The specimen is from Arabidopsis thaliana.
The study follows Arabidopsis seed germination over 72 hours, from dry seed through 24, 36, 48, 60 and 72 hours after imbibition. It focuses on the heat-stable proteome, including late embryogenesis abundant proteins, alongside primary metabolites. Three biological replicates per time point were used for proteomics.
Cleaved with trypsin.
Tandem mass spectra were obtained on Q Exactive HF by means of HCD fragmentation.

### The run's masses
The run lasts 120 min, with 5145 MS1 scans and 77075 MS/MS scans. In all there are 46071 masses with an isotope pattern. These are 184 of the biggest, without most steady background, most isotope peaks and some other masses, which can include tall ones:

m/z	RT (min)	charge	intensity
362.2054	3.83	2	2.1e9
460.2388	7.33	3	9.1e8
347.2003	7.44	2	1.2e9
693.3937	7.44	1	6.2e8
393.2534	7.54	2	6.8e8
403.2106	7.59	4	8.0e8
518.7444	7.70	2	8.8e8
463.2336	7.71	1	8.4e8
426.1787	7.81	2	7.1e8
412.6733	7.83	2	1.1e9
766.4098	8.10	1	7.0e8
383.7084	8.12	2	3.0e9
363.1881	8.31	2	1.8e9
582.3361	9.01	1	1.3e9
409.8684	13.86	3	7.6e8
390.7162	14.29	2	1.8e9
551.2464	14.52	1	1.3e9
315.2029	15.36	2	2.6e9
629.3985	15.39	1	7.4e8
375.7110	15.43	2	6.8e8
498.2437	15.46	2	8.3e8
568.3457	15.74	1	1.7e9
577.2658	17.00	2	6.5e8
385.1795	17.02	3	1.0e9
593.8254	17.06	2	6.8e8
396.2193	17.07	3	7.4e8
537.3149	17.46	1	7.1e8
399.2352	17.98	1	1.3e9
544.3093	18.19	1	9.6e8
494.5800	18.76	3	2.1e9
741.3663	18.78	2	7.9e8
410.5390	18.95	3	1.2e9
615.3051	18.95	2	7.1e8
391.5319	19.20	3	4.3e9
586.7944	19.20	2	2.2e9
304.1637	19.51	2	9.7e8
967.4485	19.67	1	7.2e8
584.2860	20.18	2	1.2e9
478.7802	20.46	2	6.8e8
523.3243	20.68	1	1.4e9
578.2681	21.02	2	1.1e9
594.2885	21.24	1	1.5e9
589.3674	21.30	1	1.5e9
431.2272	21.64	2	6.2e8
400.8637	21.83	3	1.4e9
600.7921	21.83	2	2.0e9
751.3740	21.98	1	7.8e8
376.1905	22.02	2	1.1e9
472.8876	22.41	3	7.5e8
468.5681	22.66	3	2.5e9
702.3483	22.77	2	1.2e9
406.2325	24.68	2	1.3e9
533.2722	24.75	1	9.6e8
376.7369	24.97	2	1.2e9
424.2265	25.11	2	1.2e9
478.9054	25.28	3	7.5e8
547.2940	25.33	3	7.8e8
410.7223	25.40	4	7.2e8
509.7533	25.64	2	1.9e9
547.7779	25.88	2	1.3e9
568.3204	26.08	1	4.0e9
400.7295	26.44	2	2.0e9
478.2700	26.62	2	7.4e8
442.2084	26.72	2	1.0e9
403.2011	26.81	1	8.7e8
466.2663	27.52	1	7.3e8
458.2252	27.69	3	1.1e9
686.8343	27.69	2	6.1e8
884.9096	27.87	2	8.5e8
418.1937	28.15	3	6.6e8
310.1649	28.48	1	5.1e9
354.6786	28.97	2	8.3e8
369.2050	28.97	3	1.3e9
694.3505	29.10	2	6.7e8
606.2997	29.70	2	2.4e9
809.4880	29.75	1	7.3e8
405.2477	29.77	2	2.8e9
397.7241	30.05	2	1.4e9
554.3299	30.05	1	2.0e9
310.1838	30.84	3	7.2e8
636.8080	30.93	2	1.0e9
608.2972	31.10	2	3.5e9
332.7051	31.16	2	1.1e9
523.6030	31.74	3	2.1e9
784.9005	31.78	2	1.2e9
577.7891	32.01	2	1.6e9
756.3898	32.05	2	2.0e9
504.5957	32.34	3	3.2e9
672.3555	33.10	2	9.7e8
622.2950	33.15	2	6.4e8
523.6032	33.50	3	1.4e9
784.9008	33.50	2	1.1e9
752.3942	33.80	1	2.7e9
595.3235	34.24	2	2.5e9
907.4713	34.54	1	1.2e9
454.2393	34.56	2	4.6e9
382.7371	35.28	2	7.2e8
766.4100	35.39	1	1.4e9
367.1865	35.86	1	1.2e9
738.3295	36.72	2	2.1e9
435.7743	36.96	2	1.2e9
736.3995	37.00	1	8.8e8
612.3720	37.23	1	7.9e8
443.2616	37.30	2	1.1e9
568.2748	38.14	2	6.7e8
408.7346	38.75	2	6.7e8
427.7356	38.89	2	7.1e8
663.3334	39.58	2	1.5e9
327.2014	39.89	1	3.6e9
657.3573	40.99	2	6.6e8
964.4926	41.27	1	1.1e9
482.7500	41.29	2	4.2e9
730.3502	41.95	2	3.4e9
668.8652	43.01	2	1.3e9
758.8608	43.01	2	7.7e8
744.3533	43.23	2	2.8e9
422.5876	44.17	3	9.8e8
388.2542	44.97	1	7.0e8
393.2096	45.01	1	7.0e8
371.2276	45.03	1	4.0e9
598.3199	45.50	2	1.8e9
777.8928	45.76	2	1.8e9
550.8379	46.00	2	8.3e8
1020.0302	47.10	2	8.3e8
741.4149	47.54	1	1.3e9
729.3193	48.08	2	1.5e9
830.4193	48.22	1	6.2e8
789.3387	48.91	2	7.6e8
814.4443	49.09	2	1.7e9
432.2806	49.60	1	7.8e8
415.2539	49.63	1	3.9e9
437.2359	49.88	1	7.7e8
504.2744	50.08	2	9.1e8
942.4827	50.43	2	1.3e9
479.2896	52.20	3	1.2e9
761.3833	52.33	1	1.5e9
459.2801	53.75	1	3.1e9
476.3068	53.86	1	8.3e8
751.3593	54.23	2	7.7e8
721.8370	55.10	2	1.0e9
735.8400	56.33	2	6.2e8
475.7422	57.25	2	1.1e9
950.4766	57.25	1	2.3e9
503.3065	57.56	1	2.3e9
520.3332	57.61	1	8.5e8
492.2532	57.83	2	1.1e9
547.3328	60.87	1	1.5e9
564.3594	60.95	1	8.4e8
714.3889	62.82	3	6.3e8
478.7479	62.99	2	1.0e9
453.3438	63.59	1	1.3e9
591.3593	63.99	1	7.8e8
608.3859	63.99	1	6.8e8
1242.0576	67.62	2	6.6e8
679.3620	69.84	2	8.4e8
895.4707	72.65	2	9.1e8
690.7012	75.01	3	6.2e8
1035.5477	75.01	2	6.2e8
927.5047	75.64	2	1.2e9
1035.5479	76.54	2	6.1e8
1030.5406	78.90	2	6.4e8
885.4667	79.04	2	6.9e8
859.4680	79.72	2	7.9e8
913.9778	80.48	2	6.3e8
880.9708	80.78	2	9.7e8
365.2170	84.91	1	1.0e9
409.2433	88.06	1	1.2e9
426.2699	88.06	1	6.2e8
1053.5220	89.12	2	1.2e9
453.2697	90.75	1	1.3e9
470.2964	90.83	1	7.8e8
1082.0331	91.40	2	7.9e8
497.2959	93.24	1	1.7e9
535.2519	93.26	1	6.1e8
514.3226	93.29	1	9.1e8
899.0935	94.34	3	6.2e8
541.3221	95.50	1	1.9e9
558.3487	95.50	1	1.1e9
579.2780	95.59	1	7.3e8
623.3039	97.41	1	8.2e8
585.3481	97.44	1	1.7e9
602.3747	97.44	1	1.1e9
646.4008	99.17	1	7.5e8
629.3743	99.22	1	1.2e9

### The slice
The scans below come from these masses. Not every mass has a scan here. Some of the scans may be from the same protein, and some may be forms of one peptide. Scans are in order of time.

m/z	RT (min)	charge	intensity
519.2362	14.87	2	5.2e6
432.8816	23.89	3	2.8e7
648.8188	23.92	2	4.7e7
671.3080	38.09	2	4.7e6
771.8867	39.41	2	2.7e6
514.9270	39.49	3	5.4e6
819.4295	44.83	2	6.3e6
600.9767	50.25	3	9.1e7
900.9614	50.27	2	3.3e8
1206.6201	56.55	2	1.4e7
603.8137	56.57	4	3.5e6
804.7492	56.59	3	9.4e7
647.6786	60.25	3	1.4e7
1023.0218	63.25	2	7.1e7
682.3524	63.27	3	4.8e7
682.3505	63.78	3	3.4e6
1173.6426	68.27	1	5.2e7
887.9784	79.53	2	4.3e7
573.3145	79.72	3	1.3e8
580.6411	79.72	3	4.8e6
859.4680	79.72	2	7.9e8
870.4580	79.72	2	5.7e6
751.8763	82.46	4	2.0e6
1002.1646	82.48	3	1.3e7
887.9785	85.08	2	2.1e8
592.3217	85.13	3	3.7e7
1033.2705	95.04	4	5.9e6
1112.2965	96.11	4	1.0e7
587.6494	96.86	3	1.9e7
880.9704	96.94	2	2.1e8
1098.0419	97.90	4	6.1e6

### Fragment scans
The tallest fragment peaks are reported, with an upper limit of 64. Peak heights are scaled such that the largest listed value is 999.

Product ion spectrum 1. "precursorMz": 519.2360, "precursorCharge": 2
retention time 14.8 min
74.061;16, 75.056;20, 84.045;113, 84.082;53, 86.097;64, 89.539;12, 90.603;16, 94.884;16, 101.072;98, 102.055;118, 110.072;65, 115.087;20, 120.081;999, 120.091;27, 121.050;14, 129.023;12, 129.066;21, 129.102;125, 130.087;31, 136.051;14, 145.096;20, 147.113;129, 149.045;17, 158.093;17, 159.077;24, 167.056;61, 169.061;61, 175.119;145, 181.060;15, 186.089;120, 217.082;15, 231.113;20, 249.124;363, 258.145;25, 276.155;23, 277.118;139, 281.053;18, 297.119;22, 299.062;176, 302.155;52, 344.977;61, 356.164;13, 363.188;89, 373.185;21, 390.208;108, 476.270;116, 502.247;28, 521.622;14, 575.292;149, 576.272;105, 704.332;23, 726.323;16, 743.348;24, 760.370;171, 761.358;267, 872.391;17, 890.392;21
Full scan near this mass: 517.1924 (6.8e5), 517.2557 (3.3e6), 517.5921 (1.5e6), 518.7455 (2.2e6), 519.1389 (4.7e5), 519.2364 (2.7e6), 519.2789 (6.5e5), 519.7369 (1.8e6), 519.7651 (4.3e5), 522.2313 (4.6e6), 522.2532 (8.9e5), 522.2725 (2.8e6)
Fragment ions: y1 = 175.119; y3 = 390.208; y5 = 575.292; y6 = 704.332; y7 = 761.358; y8 = 890.392; b2 = 277.118; y1-17 = 158.093; y3-17 = 373.185; y7-18 = 743.348; y8-18 = 872.391; a2 = 249.124; GQ internal = 186.089; Imm-E-18 = 84.045; Imm-Q = 101.072; Imm-E = 102.055; Imm-F = 120.081
Likeliest peptide: FEGQ(+0.98)GQSQR
Assignment confidence: leaning
Alternatives: FEGQGQ(+0.98)SQR - doubtful

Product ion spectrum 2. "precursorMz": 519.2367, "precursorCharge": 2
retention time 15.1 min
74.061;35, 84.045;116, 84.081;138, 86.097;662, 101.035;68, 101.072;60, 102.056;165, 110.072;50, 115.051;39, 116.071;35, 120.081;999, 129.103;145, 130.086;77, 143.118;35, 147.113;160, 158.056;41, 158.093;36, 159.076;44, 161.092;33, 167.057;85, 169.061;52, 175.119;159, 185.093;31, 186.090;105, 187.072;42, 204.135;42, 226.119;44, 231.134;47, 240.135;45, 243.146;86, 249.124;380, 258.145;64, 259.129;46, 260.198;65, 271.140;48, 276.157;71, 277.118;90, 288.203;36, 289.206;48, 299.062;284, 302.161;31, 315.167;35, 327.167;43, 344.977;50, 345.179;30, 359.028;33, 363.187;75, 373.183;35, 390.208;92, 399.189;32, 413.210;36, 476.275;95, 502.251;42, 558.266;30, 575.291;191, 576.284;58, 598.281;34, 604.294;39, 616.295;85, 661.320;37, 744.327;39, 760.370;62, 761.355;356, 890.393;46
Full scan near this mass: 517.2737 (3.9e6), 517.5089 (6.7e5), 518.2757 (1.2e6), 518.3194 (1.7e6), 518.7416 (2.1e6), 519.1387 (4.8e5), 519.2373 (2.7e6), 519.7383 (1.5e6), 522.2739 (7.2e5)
Fragment ions: y1 = 175.119; y3 = 390.208; y5 = 575.291; y7 = 761.355; y8 = 890.393; b2 = 277.118; y1-17 = 158.093; y3-17 = 373.183; y5-17 = 558.266; y7-17 = 744.327; a2 = 249.124; Imm-E-18 = 84.045; Imm-Q = 101.072; Imm-E = 102.056; Imm-F = 120.081
Likeliest peptide: FEGQ(+0.98)GQSQR
Assignment confidence: fairly confident
Alternatives: -

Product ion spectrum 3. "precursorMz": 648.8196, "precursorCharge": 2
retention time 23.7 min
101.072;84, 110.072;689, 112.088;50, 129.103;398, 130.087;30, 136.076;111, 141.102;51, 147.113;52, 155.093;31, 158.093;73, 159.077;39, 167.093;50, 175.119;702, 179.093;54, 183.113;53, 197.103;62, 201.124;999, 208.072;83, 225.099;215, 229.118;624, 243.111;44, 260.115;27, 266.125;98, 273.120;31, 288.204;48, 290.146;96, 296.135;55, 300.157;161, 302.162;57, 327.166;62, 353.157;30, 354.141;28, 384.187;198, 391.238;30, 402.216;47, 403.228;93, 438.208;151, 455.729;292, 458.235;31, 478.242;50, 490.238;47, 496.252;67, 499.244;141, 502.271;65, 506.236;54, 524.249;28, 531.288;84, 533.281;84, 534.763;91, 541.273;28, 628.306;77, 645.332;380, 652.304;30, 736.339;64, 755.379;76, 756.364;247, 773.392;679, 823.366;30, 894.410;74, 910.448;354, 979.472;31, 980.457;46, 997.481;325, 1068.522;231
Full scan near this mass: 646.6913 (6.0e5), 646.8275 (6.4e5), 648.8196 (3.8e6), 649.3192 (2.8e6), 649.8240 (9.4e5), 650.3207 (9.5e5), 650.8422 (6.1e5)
Fragment ions: y1 = 175.119; y2 = 290.146; y3 = 403.228; y4 = 531.288; y5 = 645.332; y6 = 773.392; y7 = 910.448; y7^2 = 455.729; y8 = 997.481; y8^2 = 499.244; y9 = 1068.522; y9^2 = 534.763; b2 = 229.118; b3 = 300.157; b5 = 524.249; b6 = 652.304; b8 = 894.410; y1-17 = 158.093; y2-17 = 273.120; y5-17 = 628.306; y6-18 = 755.379; y6-17 = 756.364; y8-18 = 979.472; y8-17 = 980.457; y8-18^2 = 490.238; b5-18 = 506.236; a2 = 201.124; a5 = 496.252; AS internal = 159.077; SH-28 internal = 197.103; SH internal = 225.099; QN internal = 243.111; HQ internal = 266.125; ASH internal = 296.135; SHQ internal = 353.157; Imm-Q = 101.072; Imm-H = 110.072; Imm-R-17 = 112.088
Likeliest peptide: DLASHQNQLDR
Assignment confidence: confident
Alternatives: -

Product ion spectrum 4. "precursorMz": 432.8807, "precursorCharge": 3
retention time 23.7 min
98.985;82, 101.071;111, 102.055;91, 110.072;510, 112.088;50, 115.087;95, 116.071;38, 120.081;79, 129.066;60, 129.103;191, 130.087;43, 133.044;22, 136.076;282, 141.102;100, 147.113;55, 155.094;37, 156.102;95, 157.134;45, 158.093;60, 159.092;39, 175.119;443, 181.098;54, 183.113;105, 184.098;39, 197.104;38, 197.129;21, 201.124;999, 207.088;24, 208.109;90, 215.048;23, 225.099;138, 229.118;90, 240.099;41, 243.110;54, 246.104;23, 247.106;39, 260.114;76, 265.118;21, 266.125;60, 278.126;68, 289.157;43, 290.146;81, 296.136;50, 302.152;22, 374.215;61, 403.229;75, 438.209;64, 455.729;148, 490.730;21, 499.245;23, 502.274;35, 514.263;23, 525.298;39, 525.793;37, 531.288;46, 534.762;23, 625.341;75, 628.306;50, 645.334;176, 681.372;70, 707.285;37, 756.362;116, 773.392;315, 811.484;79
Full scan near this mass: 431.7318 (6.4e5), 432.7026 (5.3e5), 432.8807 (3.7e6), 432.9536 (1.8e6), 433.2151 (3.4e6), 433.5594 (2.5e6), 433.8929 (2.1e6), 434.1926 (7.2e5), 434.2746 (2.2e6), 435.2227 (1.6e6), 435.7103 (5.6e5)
Same neutral mass as scan 3, in a different charge state and at about the same time. Recurring here: that scan's y2, y3, y4, y5, y6, y7^2, y8^2 and y9^2.
Fragment ions: y1 = 175.119; y2 = 290.146; y3 = 403.229; y4 = 531.288; y5 = 645.334; y6 = 773.392; y7^2 = 455.729; y8^2 = 499.245; y9^2 = 534.762; b2 = 229.118; y1-17 = 158.093; y4-17 = 514.263; y5-17 = 628.306; y6-17 = 756.362; y8-17^2 = 490.730; a2 = 201.124; SH-28 internal = 197.104; SH-18 internal = 207.088; SH internal = 225.099; QN internal = 243.110; HQ internal = 266.125; ASH-18 internal = 278.126; ASH internal = 296.136; Imm-Q = 101.071; Imm-H = 110.072; Imm-R-17 = 112.088
Likeliest peptide: DLASHQNQLDR
Assignment confidence: confident
Alternatives: -

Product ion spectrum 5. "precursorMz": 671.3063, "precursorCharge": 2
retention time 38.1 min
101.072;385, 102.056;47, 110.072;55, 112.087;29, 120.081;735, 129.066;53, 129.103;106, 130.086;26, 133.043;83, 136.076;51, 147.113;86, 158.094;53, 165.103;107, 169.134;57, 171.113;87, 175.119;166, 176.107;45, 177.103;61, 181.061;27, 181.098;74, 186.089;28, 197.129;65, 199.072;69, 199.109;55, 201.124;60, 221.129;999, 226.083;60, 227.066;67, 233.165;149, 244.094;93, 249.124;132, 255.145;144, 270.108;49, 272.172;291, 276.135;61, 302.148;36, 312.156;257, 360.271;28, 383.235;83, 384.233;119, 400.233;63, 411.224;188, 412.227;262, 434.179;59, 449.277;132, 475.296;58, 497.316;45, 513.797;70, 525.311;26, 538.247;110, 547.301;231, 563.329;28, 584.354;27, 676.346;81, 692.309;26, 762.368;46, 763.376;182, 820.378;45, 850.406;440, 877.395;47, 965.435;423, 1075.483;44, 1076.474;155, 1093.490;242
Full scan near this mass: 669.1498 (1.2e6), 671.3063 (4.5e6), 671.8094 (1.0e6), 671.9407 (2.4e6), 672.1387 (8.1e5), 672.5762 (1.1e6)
Fragment ions: y1 = 175.119; y2 = 272.172; y3 = 400.233; y4 = 547.301; y5 = 676.346; y6 = 763.376; y7 = 850.406; y8 = 965.435; y9 = 1093.490; b2 = 249.124; y1-17 = 158.094; y2-17 = 255.145; y9-18 = 1075.483; y9-17 = 1076.474; y9-18^2 = 538.247; a2 = 221.129; QD internal = 244.094; FQ internal = 276.135; Imm-Q = 101.072; Imm-E = 102.056; Imm-R-17 = 112.087; Imm-F = 120.081
Likeliest peptide: TFQDSSEFQPR
Assignment confidence: confident
Alternatives: -

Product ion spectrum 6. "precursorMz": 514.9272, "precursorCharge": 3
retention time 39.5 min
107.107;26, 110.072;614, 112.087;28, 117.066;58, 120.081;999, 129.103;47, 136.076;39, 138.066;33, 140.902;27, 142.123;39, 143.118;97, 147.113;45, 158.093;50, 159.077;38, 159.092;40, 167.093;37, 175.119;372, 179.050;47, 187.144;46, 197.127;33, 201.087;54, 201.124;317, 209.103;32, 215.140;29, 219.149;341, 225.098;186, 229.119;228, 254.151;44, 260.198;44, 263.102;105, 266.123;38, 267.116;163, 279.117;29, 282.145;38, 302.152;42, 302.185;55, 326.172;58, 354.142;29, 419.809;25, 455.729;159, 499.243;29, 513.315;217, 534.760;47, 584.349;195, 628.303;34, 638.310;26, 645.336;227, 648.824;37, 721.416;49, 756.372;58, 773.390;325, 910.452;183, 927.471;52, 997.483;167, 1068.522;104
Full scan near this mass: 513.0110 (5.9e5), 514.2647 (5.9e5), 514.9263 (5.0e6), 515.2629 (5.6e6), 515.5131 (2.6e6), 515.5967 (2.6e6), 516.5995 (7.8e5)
Relative to scan 3, this peptide measures about 246.14 Da heavier. Recurring here: that scan's y5, y6, y7, y7^2, y8, y8^2, y9 and y9^2.
Fragment ions: y1 = 175.119; y5 = 645.336; y6 = 773.390; y7 = 910.452; y7^2 = 455.729; y8 = 997.483; y8^2 = 499.243; y9 = 1068.522; y9^2 = 534.760; y11^2 = 648.824; y1-17 = 158.093; y5-17 = 628.303; y6-17 = 756.372; a2 = 219.149; AS internal = 159.077; DL-28 internal = 201.124; SH internal = 225.098; DL internal = 229.119; FD internal = 263.102; HQ internal = 266.123; Imm-H = 110.072; Imm-R-17 = 112.087; Imm-F = 120.081
Likeliest peptide: VFDLASHQNQLDR
Assignment confidence: confident
Alternatives: -

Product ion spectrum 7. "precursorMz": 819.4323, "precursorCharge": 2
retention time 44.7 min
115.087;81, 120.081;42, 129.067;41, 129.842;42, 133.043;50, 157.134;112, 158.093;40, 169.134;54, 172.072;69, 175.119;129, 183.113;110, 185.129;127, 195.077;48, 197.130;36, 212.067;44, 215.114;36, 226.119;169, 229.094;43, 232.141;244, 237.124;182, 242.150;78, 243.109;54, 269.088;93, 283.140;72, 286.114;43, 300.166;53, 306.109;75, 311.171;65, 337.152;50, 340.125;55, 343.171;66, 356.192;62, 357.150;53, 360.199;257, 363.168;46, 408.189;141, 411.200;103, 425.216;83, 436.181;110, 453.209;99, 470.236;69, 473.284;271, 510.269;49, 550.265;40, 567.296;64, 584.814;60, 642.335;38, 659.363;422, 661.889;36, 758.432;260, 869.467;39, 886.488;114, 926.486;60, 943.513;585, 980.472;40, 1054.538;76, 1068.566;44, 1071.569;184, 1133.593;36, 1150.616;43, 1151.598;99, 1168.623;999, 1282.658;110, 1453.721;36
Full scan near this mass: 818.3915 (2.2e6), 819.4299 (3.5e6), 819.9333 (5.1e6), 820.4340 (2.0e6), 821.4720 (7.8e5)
Fragment ions: y1 = 175.119; y2 = 232.141; y3 = 360.199; y4 = 473.284; y5 = 659.363; y6 = 758.432; y7 = 886.488; y8 = 943.513; y9 = 1071.569; y10 = 1168.623; y10^2 = 584.814; y11 = 1282.658; y13 = 1453.721; b2 = 185.129; b3 = 242.150; b4 = 356.192; b5 = 470.236; y1-17 = 158.093; y2-17 = 215.114; y3-17 = 343.171; y5-17 = 642.335; y7-17 = 869.467; y8-17 = 926.486; y9-17 = 1054.538; y10-17 = 1151.598; b5-17 = 453.209; b6-17 = 550.265; a2 = 157.134; AG internal = 129.067; GN internal = 172.072; PQ internal = 226.119; NN internal = 229.094; AGN internal = 243.109; PQG internal = 283.140; GNN internal = 286.114; AGNN internal = 357.150; PQGQ internal = 411.200; PQGQV internal = 510.269
Likeliest peptide: LAGNNPQGQVWLQGR
Assignment confidence: confident
Alternatives: -

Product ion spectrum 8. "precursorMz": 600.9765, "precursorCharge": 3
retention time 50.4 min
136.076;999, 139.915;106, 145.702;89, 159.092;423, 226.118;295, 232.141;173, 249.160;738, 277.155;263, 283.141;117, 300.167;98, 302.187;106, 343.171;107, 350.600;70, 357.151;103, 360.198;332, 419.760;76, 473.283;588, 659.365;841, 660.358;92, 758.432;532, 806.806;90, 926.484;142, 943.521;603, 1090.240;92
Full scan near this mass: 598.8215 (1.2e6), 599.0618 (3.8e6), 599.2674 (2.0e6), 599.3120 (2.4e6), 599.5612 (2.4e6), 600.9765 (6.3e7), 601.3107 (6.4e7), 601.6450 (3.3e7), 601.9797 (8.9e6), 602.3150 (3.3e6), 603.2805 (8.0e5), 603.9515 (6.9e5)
Relative to scan 7, this peptide measures about 163.06 Da heavier. The peaks in common include scan 7's y2, y3, y4, y5, y6 and y8.
Fragment ions: y2 = 232.141; y3 = 360.198; y4 = 473.283; y5 = 659.365; y6 = 758.432; y8 = 943.521; b2 = 277.155; y3-17 = 343.171; y8-17 = 926.484; a2 = 249.160; PQ internal = 226.118; PQG internal = 283.141; AGNN internal = 357.151; Imm-Y = 136.076; Imm-W = 159.092
Likeliest peptide: YLAGNNPQGQVWLQGR
Assignment confidence: fairly confident
Alternatives: -

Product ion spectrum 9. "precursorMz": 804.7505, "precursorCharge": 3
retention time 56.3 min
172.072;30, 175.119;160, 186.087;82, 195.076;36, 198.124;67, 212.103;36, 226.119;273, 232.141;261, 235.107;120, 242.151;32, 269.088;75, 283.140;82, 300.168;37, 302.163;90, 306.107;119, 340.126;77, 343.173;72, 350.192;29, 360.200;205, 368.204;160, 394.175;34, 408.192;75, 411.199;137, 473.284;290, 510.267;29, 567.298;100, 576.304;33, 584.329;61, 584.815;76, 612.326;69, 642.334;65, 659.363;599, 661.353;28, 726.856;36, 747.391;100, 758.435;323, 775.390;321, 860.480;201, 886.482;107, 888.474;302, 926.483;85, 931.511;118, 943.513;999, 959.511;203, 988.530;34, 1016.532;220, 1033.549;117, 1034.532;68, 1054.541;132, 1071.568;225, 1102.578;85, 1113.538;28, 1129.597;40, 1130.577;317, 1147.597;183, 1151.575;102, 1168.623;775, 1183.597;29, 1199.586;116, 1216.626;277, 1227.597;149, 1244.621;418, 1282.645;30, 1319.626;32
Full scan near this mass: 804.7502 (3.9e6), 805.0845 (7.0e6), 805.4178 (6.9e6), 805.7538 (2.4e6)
Compared with scan 8, this peptide measures about 611.32 Da heavier. Recurring here: scan 8's y2, y3, y4, y5, y6 and y8. Moved by the same mass: scan 8's b2 to 888.474 (b7 here).
Fragment ions: y1 = 175.119; y2 = 232.141; y3 = 360.200; y4 = 473.284; y5 = 659.363; y6 = 758.435; y8 = 943.513; y9 = 1071.568; y10 = 1168.623; y10^2 = 584.815; b2 = 212.103; b3 = 368.204; b5 = 612.326; b6 = 775.390; b7 = 888.474; b8 = 959.511; b9 = 1016.532; b10 = 1130.577; b11 = 1244.621; y3-17 = 343.173; y5-17 = 642.334; y8-17 = 926.483; y9-17 = 1054.541; y10-17^2 = 576.304; b2-17 = 195.076; b3-18 = 350.192; b11-17 = 1227.597; b13-17^2 = 726.856; a5 = 584.329; a6 = 747.391; a7 = 860.480; a8 = 931.511; a10 = 1102.578; a11 = 1216.626; GN internal = 172.072; QG internal = 186.087; PQ-28 internal = 198.124; PQ internal = 226.119; LQ internal = 242.151; PQG internal = 283.140; WL internal = 300.168; PFY internal = 408.192; PQGQ internal = 411.199; PQGQV internal = 510.267
Likeliest peptide: NPRPFYLAGNNPQGQVWLQGR
Assignment confidence: confident
Alternatives: -

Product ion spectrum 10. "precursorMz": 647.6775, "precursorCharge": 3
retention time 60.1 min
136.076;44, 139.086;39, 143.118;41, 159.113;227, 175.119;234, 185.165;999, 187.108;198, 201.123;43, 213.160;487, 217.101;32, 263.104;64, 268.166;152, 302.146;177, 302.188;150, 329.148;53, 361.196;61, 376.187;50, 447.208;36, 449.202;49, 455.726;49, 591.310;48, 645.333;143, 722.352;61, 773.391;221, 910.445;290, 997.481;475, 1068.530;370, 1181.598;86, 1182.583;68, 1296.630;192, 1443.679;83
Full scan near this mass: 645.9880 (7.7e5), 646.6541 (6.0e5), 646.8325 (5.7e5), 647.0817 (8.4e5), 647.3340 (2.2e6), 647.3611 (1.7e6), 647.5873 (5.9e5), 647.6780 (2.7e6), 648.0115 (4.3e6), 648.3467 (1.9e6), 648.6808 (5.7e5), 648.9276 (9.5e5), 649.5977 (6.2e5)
Against scan 6, the neutral mass is about 398.25 Da heavier. Recurring here: scan 6's y1, y5, y6, y7, y7^2, y8 and y9.
Fragment ions: y1 = 175.119; y5 = 645.333; y6 = 773.391; y7 = 910.445; y7^2 = 455.726; y8 = 997.481; y9 = 1068.530; y10 = 1181.598; y10^2 = 591.310; y11 = 1296.630; y12^2 = 722.352; b2 = 213.160; a2 = 185.165; VS-28 internal = 159.113; VS internal = 187.108; FD internal = 263.104; FDL internal = 376.187; SVFD internal = 449.202
Likeliest peptide: VIVSVFDLASHQNQLDR
Assignment confidence: confident
Alternatives: -

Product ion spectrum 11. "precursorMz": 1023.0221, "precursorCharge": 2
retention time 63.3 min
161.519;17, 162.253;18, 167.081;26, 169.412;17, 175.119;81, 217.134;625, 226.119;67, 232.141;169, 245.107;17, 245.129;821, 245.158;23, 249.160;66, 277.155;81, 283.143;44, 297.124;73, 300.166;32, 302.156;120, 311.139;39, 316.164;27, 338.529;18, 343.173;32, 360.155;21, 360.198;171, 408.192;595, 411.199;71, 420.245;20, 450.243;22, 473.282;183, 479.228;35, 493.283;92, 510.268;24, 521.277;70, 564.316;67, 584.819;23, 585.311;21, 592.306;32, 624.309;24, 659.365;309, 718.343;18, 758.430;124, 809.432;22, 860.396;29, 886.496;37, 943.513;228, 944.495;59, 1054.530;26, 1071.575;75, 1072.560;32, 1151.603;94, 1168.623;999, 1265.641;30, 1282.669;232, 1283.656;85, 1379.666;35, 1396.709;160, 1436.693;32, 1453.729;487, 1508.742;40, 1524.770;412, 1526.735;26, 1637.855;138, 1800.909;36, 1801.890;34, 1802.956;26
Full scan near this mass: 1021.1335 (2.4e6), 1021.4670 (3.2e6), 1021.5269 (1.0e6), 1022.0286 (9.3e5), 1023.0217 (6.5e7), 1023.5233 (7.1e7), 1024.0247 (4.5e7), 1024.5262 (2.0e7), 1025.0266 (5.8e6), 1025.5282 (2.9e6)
Against scan 8, this peptide measures about 244.12 Da heavier. Recurring here: that scan's y2, y3, y4, y5, y6 and y8. Moved by the same mass: that scan's b2 to 521.277 (b4 here).
Fragment ions: y1 = 175.119; y2 = 232.141; y3 = 360.198; y4 = 473.282; y5 = 659.365; y6 = 758.430; y7 = 886.496; y8 = 943.513; y9 = 1071.575; y10 = 1168.623; y10^2 = 584.819; y11 = 1282.669; y12 = 1396.709; y13 = 1453.729; y14 = 1524.770; y15 = 1637.855; y16 = 1800.909; b2 = 245.129; b3 = 408.192; b4 = 521.277; b5 = 592.306; y3-17 = 343.173; y10-17 = 1151.603; y11-17 = 1265.641; y13-17 = 1436.693; b8-17 = 860.396; a2 = 217.134; a4 = 493.283; a5 = 564.316; PQ internal = 226.119; YL-28 internal = 249.160; YL internal = 277.155; PQG internal = 283.143; FY internal = 311.139; PQGQ internal = 411.199; PQGQV internal = 510.268
Likeliest peptide: PFYLAGNNPQGQVWLQGR
Assignment confidence: confident
Alternatives: -

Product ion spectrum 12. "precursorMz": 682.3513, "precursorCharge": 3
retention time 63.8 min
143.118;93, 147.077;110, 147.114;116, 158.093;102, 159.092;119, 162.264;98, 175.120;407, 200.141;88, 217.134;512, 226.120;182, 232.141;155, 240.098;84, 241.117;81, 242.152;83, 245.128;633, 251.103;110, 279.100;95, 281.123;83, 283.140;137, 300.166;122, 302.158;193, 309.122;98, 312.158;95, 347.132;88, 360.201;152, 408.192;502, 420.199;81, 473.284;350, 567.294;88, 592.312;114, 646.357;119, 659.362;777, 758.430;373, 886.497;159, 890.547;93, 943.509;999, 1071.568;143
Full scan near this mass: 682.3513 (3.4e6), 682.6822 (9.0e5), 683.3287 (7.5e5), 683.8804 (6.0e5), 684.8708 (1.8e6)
Same neutral mass as scan 11, at another charge and at about the same time. Recurring here: that scan's y2, y3, y4, y5, y6, y7, y8 and y9.
Fragment ions: y1 = 175.120; y2 = 232.141; y3 = 360.201; y4 = 473.284; y5 = 659.362; y6 = 758.430; y7 = 886.497; y8 = 943.509; y9 = 1071.568; b2 = 245.128; b3 = 408.192; b5 = 592.312; y1-17 = 158.093; a2 = 217.134; PQ internal = 226.120; LQ internal = 242.152; PQG internal = 283.140; Imm-W = 159.092
Likeliest peptide: PFYLAGNNPQGQVWLQGR
Assignment confidence: confident
Alternatives: -

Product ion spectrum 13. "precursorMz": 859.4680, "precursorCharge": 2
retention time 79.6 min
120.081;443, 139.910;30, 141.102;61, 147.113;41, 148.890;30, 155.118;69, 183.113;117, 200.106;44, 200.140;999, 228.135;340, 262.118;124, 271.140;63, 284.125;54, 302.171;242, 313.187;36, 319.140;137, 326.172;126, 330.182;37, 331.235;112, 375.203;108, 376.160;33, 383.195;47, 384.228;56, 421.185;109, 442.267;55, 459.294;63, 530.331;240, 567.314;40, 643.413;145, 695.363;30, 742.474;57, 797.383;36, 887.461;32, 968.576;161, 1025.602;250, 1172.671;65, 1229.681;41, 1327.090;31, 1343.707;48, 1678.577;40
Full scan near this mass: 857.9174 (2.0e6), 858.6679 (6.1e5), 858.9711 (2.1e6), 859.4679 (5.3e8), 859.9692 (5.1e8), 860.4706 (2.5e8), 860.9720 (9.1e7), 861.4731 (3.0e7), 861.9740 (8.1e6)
Fragment ions: y1 = 147.113; y3 = 331.235; y4 = 459.294; y5 = 530.331; y6 = 643.413; y7 = 742.474; y9 = 968.576; y10 = 1025.602; y11 = 1172.671; y12 = 1229.681; b2 = 228.135; b3 = 375.203; y4-17 = 442.267; a2 = 200.140; FN internal = 262.118; AQA internal = 271.140; GPE internal = 284.125; IAQ internal = 313.187; FNG internal = 319.140; PEV internal = 326.172; NGFG internal = 376.160; GPEV internal = 383.195; Imm-F = 120.081
Likeliest peptide: NIFNGFGPEVIAQALK
Assignment confidence: confident
Alternatives: -

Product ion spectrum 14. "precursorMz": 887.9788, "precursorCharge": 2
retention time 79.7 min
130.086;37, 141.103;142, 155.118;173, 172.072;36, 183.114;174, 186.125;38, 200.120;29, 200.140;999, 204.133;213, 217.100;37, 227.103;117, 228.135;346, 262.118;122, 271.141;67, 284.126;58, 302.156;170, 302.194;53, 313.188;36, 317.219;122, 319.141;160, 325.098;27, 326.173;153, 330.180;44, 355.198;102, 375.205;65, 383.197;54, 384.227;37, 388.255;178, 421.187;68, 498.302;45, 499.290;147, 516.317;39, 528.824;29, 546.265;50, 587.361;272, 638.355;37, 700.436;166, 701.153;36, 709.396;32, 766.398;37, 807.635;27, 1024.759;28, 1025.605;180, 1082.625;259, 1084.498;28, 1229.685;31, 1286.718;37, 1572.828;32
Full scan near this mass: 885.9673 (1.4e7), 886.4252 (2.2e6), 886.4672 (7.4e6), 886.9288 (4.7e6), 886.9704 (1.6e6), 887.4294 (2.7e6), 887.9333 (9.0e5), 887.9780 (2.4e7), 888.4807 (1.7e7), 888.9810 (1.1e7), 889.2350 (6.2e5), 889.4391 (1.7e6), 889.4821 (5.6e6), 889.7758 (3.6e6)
Fragment ions: no assignments
Likeliest peptide: not identified

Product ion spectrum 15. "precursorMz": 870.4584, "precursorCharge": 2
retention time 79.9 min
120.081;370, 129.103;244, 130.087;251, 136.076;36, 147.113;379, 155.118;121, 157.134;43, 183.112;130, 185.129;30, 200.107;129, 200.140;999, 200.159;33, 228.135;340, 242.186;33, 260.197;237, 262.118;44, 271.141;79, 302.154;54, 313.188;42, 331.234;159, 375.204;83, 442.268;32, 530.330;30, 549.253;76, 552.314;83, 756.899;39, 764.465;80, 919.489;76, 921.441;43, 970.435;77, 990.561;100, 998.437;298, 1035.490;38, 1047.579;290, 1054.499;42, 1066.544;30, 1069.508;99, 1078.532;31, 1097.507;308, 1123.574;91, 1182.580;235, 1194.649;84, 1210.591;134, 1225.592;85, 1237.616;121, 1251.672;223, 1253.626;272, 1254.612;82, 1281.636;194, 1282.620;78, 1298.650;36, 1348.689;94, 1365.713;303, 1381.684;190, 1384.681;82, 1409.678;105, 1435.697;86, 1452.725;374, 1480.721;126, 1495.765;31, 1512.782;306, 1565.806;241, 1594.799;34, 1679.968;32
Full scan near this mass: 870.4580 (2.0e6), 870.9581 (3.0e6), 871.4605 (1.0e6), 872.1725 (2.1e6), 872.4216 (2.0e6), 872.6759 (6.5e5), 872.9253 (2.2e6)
Against scan 13, the neutral mass is about 21.98 Da heavier. The peaks in common include that scan's b2, b3, y1, y3 and y5. Shifted by that mass: scan 13's y9 to 990.561, y10 to 1047.579, y11 to 1194.649, y12 to 1251.672.
Fragment ions: y1 = 147.113; y2 = 260.197; y3 = 331.234; y5 = 530.330; y9 = 990.561; y10 = 1047.579; y11 = 1194.649; y12 = 1251.672; y13 = 1365.713; y14 = 1512.782; y14^2 = 756.899; b2 = 228.135; b3 = 375.204; b9 = 998.437; b10 = 1097.507; b11 = 1210.591; b12 = 1281.636; b13 = 1409.678; b14 = 1480.721; y1-18 = 129.103; y1-17 = 130.087; y2-18 = 242.186; y4-17 = 442.268; y13-17 = 1348.689; y14-17 = 1495.765; a2 = 200.140; a9 = 970.435; a10 = 1069.508; a12 = 1253.626; a13 = 1381.684; a14 = 1452.725; IA-28 internal = 157.134; IA internal = 185.129; FN internal = 262.118; AQA internal = 271.141; IAQ internal = 313.188; Imm-F = 120.081
Likeliest peptide: NIFNGFGPEVIAQALK and a sodium ion in place of a proton (+21.982 Da), position not fixed by the fragments
Assignment confidence: fairly confident
Alternatives: -

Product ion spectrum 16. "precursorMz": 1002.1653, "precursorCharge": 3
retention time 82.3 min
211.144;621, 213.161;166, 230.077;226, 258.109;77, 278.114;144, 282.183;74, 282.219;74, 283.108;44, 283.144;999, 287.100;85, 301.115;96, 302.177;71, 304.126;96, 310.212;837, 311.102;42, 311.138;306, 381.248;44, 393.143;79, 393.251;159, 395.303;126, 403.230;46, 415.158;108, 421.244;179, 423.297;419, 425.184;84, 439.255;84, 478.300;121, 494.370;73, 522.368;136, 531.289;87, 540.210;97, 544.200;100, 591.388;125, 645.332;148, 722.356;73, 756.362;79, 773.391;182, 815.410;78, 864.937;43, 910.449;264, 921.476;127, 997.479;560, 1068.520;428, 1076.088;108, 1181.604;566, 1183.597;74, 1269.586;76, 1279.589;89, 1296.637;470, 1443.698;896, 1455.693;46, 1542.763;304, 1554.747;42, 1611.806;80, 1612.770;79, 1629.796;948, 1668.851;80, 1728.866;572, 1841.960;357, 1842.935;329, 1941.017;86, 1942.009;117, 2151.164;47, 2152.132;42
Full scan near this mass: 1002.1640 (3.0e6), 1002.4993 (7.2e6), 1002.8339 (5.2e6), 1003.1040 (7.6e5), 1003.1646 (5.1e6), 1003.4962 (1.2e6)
Compared with scan 10, this peptide measures about 1063.46 Da heavier. Recurring here: that scan's y5, y6, y7, y8, y9, y10, y11 and y12^2.
Fragment ions: y3 = 403.230; y4 = 531.289; y5 = 645.332; y6 = 773.391; y7 = 910.449; y8 = 997.479; y9 = 1068.520; y10 = 1181.604; y11 = 1296.637; y12 = 1443.698; y12^2 = 722.356; y13 = 1542.763; y14 = 1629.796; y14^2 = 815.410; y15 = 1728.866; y15^2 = 864.937; y16 = 1841.960; y16^2 = 921.476; y17 = 1941.017; y19 = 2151.164; y19^2 = 1076.088; b2 = 311.138; b3 = 425.184; b4 = 540.210; y6-17 = 756.362; y11-17 = 1279.589; y14-18 = 1611.806; y14-17 = 1612.770; a2 = 283.144; PL internal = 211.144; LV internal = 213.161; ND internal = 230.077; QE internal = 258.109; YN internal = 278.114; NDG internal = 287.100; DGQ internal = 301.115; PLV internal = 310.212; YND internal = 393.143; NDGQ internal = 415.158; PLVI internal = 423.297; EPLV internal = 439.255; PLVIV internal = 522.368; y17 M+1 = 1942.009
Likeliest peptide: FYNDGQEPLVIVSVFDLASHQNQLDR
Assignment confidence: confident
Alternatives: -

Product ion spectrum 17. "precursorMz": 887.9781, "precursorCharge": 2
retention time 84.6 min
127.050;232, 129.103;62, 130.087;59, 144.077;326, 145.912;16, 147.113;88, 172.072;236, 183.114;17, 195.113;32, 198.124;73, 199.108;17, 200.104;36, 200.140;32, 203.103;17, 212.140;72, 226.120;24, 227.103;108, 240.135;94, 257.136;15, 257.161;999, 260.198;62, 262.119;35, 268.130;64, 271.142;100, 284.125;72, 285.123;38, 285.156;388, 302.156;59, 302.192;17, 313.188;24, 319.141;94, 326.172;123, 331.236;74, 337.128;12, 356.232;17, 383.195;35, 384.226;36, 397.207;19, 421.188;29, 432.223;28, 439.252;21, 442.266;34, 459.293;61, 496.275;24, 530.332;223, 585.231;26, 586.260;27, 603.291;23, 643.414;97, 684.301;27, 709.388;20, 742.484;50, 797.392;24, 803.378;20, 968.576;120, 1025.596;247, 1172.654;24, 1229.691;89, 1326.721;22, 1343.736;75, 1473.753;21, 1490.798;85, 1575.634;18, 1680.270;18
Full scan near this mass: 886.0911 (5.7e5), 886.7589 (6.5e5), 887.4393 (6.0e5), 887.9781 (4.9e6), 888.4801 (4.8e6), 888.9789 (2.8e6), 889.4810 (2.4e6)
Compared with scan 13, the neutral mass is about 57.02 Da heavier. Recurring here: scan 13's y4, y5, y6, y7, y9, y10, y11 and y12. Moved by the same mass: that scan's b2 to 285.156, b3 to 432.223.
Fragment ions: y1 = 147.113; y2 = 260.198; y3 = 331.236; y4 = 459.293; y5 = 530.332; y6 = 643.414; y7 = 742.484; y9 = 968.576; y10 = 1025.596; y11 = 1172.654; y12 = 1229.691; y13 = 1343.736; y14 = 1490.798; b1 = 172.072; b2 = 285.156; b3 = 432.223; b5 = 603.291; y1-18 = 129.103; y1-17 = 130.087; y4-17 = 442.266; y13-17 = 1326.721; b2-17 = 268.130; b5-17 = 586.260; a1 = 144.077; a2 = 257.161; PE-28 internal = 199.108; AQ internal = 200.104; PE internal = 227.103; FN internal = 262.119; AQA internal = 271.142; GPE internal = 284.125; IAQ internal = 313.188; FNG internal = 319.141; PEV internal = 326.172; GPEV internal = 383.195; IAQA internal = 384.226; PEVI internal = 439.252
Likeliest peptide: (+57.02)-NIFNGFGPEVIAQALK
Assignment confidence: fairly confident
Alternatives: -

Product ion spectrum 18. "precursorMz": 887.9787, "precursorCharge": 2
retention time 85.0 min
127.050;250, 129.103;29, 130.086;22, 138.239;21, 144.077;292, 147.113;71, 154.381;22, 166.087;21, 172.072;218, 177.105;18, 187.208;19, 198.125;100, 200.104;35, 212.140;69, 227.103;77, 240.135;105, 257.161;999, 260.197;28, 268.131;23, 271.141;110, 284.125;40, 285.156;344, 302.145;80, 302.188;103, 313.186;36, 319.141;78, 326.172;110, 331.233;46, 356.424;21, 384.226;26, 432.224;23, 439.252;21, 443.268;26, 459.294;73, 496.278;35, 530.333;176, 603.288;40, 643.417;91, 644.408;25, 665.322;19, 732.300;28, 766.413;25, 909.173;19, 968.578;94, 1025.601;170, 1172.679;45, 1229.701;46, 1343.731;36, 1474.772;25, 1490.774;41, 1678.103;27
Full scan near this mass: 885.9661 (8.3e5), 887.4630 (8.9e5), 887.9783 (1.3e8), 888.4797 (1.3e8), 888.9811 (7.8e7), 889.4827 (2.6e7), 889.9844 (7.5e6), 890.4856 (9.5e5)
The same precursor as scan 17 and at about the same time. Recurring here: scan 17's y4, y5, y6, y9, y10, y11, y12 and y13.
Fragment ions: y1 = 147.113; y2 = 260.197; y3 = 331.233; y4 = 459.294; y5 = 530.333; y6 = 643.417; y9 = 968.578; y10 = 1025.601; y11 = 1172.679; y12 = 1229.701; y13 = 1343.731; b1 = 172.072; b2 = 285.156; b3 = 432.224; b5 = 603.288; y1-18 = 129.103; y1-17 = 130.086; b2-17 = 268.131; a1 = 144.077; a2 = 257.161; AQ internal = 200.104; PE internal = 227.103; AQA internal = 271.141; GPE internal = 284.125; IAQ internal = 313.186; FNG internal = 319.141; PEV internal = 326.172; IAQA internal = 384.226; PEVI internal = 439.252
Likeliest peptide: (+57.02)-NIFNGFGPEVIAQALK
Assignment confidence: fairly confident
Alternatives: -

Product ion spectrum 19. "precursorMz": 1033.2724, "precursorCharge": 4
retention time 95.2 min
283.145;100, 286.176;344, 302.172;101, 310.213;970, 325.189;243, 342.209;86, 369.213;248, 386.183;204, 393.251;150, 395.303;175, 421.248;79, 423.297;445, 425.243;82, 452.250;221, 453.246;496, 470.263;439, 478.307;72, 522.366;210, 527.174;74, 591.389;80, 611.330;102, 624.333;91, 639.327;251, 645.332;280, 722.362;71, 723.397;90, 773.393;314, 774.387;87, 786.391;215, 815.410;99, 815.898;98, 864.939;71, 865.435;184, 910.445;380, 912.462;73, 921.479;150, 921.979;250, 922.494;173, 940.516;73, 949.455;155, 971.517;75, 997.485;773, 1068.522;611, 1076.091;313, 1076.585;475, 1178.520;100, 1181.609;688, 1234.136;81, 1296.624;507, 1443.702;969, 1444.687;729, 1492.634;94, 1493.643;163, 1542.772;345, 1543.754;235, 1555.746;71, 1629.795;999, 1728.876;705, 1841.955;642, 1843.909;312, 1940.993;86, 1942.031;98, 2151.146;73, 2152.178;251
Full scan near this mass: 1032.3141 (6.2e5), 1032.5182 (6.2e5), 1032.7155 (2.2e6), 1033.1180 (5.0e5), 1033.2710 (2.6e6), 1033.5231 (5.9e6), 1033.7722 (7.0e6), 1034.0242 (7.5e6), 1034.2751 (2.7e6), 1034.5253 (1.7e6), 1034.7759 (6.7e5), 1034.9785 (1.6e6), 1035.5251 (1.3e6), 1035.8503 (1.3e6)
Against scan 16, the neutral mass is about 1125.59 Da heavier. Recurring here: scan 16's y14^2, y15, y15^2, y16, y16^2, y17, y19 and y19^2.
Fragment ions: y5 = 645.332; y6 = 773.393; y7 = 910.445; y8 = 997.485; y9 = 1068.522; y10 = 1181.609; y11 = 1296.624; y12 = 1443.702; y12^2 = 722.362; y13 = 1542.772; y14 = 1629.795; y14^2 = 815.410; y15 = 1728.876; y15^2 = 864.939; y16 = 1841.955; y16^2 = 921.479; y17 = 1940.993; y19 = 2151.146; y19^2 = 1076.091; b3 = 286.176; b10 = 940.516; y16-18^2 = 912.462; b4-18 = 369.213; b5-18 = 470.263; b7-18 = 624.333; b8-18 = 723.397; b10-18 = 922.494; PLV internal = 310.213; PGVA internal = 325.189; AQW internal = 386.183; PLVI internal = 423.297; PGVAQ internal = 453.246; PLVIV internal = 522.366; PGVAQW internal = 639.327; y16^2 M+1 = 921.979; y19^2 M+1 = 1076.585
Likeliest peptide: TIATTPGVAQWFYNDGQEPLVIVSVFDLASHQNQLDR
Assignment confidence: fairly confident
Alternatives: -

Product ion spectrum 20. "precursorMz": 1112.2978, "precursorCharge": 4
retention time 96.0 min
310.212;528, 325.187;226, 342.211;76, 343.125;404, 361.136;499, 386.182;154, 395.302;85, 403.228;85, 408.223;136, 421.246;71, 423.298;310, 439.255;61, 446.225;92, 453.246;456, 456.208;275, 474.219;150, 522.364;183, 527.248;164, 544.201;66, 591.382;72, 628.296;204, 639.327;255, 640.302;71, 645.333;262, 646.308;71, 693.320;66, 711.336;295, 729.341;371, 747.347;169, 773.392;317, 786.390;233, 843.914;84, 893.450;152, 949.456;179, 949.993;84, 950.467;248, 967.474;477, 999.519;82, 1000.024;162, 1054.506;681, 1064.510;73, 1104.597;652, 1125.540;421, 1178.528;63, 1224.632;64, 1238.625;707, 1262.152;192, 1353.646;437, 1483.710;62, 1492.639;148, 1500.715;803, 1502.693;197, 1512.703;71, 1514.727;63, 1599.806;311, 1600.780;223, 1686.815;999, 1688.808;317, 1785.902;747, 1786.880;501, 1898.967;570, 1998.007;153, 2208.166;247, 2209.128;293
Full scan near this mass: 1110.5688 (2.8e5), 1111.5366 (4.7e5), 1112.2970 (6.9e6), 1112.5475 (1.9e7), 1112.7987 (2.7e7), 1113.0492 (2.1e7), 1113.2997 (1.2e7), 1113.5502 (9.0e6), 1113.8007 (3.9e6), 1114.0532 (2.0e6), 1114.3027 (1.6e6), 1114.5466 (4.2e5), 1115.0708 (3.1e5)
Fragment ions: y3 = 403.228; y5 = 645.333; y6 = 773.392; y7 = 967.474; y8 = 1054.506; y9 = 1125.540; y10 = 1238.625; y11 = 1353.646; y12 = 1500.715; y13 = 1599.806; y14 = 1686.815; y14^2 = 843.914; y15 = 1785.902; y15^2 = 893.450; y16 = 1898.967; y16^2 = 949.993; y17 = 1998.007; y17^2 = 999.519; y19 = 2208.166; y19^2 = 1104.597; b4 = 361.136; b5 = 474.219; b7 = 646.308; b8 = 747.347; y7-18 = 949.456; y12-17 = 1483.710; y21-17^2 = 1224.632; b4-18 = 343.125; b5-18 = 456.208; b6-18 = 527.248; b7-18 = 628.296; b8-18 = 729.341; b15-18 = 1514.727; a5 = 446.225; PLV internal = 310.212; PGVA internal = 325.187; AQW internal = 386.182; PLVI internal = 423.298; EPLV internal = 439.255; PGVAQ internal = 453.246; PLVIV internal = 522.364; PGVAQW internal = 639.327; y17^2 M+1 = 1000.024
Likeliest peptide: SGDTIATTPGVAQWFYNDGQEPLVIVSVFDLASH(+57.02)QNQLDR
Assignment confidence: tentative
Alternatives: -

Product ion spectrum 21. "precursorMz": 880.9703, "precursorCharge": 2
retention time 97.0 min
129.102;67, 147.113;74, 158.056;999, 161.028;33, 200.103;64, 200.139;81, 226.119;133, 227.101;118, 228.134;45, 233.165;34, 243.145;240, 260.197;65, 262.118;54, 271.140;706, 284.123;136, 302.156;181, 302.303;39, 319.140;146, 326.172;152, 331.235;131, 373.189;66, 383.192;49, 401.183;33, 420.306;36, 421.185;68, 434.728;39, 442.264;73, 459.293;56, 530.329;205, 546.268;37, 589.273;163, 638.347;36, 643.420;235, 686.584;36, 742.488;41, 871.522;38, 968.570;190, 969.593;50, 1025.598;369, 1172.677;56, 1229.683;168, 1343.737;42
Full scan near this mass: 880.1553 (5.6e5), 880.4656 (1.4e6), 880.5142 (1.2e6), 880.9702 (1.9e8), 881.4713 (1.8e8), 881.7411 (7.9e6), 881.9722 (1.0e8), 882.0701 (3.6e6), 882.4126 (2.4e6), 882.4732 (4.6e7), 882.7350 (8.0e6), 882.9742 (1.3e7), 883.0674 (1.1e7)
Against scan 13, this peptide measures about 43.00 Da heavier. Recurring here: scan 13's y4, y5, y6, y7, y9, y10, y11 and y12. Shifted by that mass: scan 13's b2 to 271.140.
Fragment ions: y1 = 147.113; y2 = 260.197; y3 = 331.235; y4 = 459.293; y5 = 530.329; y6 = 643.420; y7 = 742.488; y8 = 871.522; y9 = 968.570; y10 = 1025.598; y11 = 1172.677; y12 = 1229.683; y13 = 1343.737; b1 = 158.056; b2 = 271.140; b5 = 589.273; y1-18 = 129.102; y4-17 = 442.264; b3-17 = 401.183; a2 = 243.145; AQ internal = 200.103; PE internal = 227.101; FN internal = 262.118; GPE internal = 284.123; FNG internal = 319.140; PEV internal = 326.172; GPEV internal = 383.192; PEVIAQ internal = 638.347
Likeliest peptide: (+43.01)-NIFNGFGPEVIAQALK
Assignment confidence: fairly confident
Alternatives: -

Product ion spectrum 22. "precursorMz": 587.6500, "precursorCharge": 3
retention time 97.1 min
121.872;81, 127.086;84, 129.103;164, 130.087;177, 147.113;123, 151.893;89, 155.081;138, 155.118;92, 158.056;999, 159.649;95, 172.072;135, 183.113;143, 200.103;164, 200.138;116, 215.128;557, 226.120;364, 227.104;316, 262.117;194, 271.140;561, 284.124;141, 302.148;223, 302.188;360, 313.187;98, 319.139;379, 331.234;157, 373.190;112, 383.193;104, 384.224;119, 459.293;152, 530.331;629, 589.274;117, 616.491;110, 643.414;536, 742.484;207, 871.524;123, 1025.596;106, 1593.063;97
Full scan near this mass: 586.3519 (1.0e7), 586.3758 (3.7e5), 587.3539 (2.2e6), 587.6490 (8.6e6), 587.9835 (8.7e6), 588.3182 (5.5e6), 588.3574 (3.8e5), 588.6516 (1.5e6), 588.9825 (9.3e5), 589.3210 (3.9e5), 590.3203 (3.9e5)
The same neutral mass as scan 21, at another charge and at about the same time. Shared peaks include that scan's y1, y3, y4, y5, y6, y7, y8 and y10.
Fragment ions: y1 = 147.113; y3 = 331.234; y4 = 459.293; y5 = 530.331; y6 = 643.414; y7 = 742.484; y8 = 871.524; y10 = 1025.596; b1 = 158.056; b2 = 271.140; b5 = 589.274; y1-18 = 129.103; y1-17 = 130.087; GP-28 internal = 127.086; GP internal = 155.081; NG internal = 172.072; AQ internal = 200.103; PE internal = 227.104; FN internal = 262.117; GPE internal = 284.124; FGP internal = 302.148; IAQ internal = 313.187; FNG internal = 319.139; GPEV internal = 383.193; IAQA internal = 384.224
Likeliest peptide: (+43.01)-NIFNGFGPEVIAQALK
Assignment confidence: fairly confident
Alternatives: -

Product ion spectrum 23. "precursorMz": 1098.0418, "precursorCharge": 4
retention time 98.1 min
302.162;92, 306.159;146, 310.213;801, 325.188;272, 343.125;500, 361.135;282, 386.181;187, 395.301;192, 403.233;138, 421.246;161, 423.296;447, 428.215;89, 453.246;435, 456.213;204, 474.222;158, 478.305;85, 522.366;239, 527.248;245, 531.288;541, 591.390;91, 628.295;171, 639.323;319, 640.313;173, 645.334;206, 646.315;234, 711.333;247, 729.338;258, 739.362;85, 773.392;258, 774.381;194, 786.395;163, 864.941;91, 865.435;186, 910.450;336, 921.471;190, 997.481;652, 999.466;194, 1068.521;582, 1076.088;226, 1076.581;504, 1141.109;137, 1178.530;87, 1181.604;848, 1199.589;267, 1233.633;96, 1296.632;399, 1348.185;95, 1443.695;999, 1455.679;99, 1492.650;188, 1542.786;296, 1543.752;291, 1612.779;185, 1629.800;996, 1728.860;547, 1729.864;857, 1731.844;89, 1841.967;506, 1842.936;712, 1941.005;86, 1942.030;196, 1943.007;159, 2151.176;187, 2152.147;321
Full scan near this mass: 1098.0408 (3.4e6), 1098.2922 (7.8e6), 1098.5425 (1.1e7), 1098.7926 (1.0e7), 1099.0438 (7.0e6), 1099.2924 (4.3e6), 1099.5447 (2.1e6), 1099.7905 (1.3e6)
Relative to scan 19, this peptide measures about 259.08 Da heavier. Shared peaks include that scan's y14, y15, y15^2, y16, y16^2, y17, y19 and y19^2. Shifted by that mass: that scan's b10 to 1199.589 (b13 here).
Fragment ions: y3 = 403.233; y4 = 531.288; y5 = 645.334; y6 = 773.392; y7 = 910.450; y8 = 997.481; y9 = 1068.521; y10 = 1181.604; y11 = 1296.632; y12 = 1443.695; y13 = 1542.786; y14 = 1629.800; y15 = 1728.860; y15^2 = 864.941; y16 = 1841.967; y16^2 = 921.471; y17 = 1941.005; y19 = 2151.176; y19^2 = 1076.088; b4 = 361.135; b5 = 474.222; b7 = 646.315; b13 = 1199.589; y11-17^2 = 640.313; y14-17 = 1612.779; b4-18 = 343.125; b5-18 = 456.213; b6-18 = 527.248; b7-18 = 628.295; b8-18 = 729.338; PLV internal = 310.213; PGVA internal = 325.188; AQW internal = 386.181; PLVI internal = 423.296; PGVAQ internal = 453.246; PLVIV internal = 522.366; PGVAQW internal = 639.323; y19^2 M+1 = 1076.581; y15 M+1 = 1729.864
Likeliest peptide: SGDTIATTPGVAQWFYNDGQEPLVIVSVFDLASHQNQLDR
Assignment confidence: confident
Alternatives: -

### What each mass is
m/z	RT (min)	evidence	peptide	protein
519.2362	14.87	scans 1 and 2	FEGQ(+0.98)GQSQR	CRA1
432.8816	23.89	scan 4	DLASHQNQLDR	CRA1
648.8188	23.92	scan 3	DLASHQNQLDR	CRA1
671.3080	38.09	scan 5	TFQDSSEFQPR	CRA1
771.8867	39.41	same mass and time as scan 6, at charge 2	VFDLASHQNQLDR	CRA1
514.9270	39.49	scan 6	VFDLASHQNQLDR	CRA1
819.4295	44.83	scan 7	LAGNNPQGQVWLQGR	CRA1
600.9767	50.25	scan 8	YLAGNNPQGQVWLQGR	CRA1
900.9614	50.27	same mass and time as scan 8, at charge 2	YLAGNNPQGQVWLQGR	CRA1
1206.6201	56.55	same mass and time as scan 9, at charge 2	NPRPFYLAGNNPQGQVWLQGR	CRA1
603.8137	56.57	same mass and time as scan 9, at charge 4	NPRPFYLAGNNPQGQVWLQGR	CRA1
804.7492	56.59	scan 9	NPRPFYLAGNNPQGQVWLQGR	CRA1
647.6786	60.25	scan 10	VIVSVFDLASHQNQLDR	CRA1
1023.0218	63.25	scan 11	PFYLAGNNPQGQVWLQGR	CRA1
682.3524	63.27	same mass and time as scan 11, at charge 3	PFYLAGNNPQGQVWLQGR	CRA1
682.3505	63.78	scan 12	PFYLAGNNPQGQVWLQGR	CRA1
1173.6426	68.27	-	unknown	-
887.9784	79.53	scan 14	unknown	-
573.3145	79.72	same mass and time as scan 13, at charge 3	NIFNGFGPEVIAQALK	CRA1
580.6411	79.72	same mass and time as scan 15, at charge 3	NIFNGFGPEVIAQALK and a sodium ion in place of a proton (+21.982 Da), position not fixed by the fragments	CRA1
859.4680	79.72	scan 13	NIFNGFGPEVIAQALK	CRA1
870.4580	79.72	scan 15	NIFNGFGPEVIAQALK, carrying a sodium ion in place of a proton (+21.982 Da) at an undetermined site	CRA1
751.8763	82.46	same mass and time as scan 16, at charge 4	FYNDGQEPLVIVSVFDLASHQNQLDR	CRA1
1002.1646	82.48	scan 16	FYNDGQEPLVIVSVFDLASHQNQLDR	CRA1
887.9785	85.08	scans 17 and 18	(+57.02)-NIFNGFGPEVIAQALK	CRA1
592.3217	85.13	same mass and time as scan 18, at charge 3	(+57.02)-NIFNGFGPEVIAQALK	CRA1
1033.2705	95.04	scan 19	TIATTPGVAQWFYNDGQEPLVIVSVFDLASHQNQLDR	CRA1
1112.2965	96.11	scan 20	SGDTIATTPGVAQWFYNDGQEPLVIVSVFDLASH(+57.02)QNQLDR (only a guess)	CRA1, if the peptide is right
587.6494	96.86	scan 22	(+43.01)-NIFNGFGPEVIAQALK	CRA1
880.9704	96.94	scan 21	(+43.01)-NIFNGFGPEVIAQALK	CRA1
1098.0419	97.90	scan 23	SGDTIATTPGVAQWFYNDGQEPLVIVSVFDLASHQNQLDR	CRA1

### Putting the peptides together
- Scans 1, 2, 3, 4, 5, 6, 7, 8, 9, 10, 11, 12, 13, 15, 16, 17, 18, 19, 21, 22 and 23: 13 peptides of 12S seed storage protein CRA1 (CRA1, P15455). These scans cover residues 115-134, 147-207 and 214-229 of its 472 residues. Scan 20 may belong here too.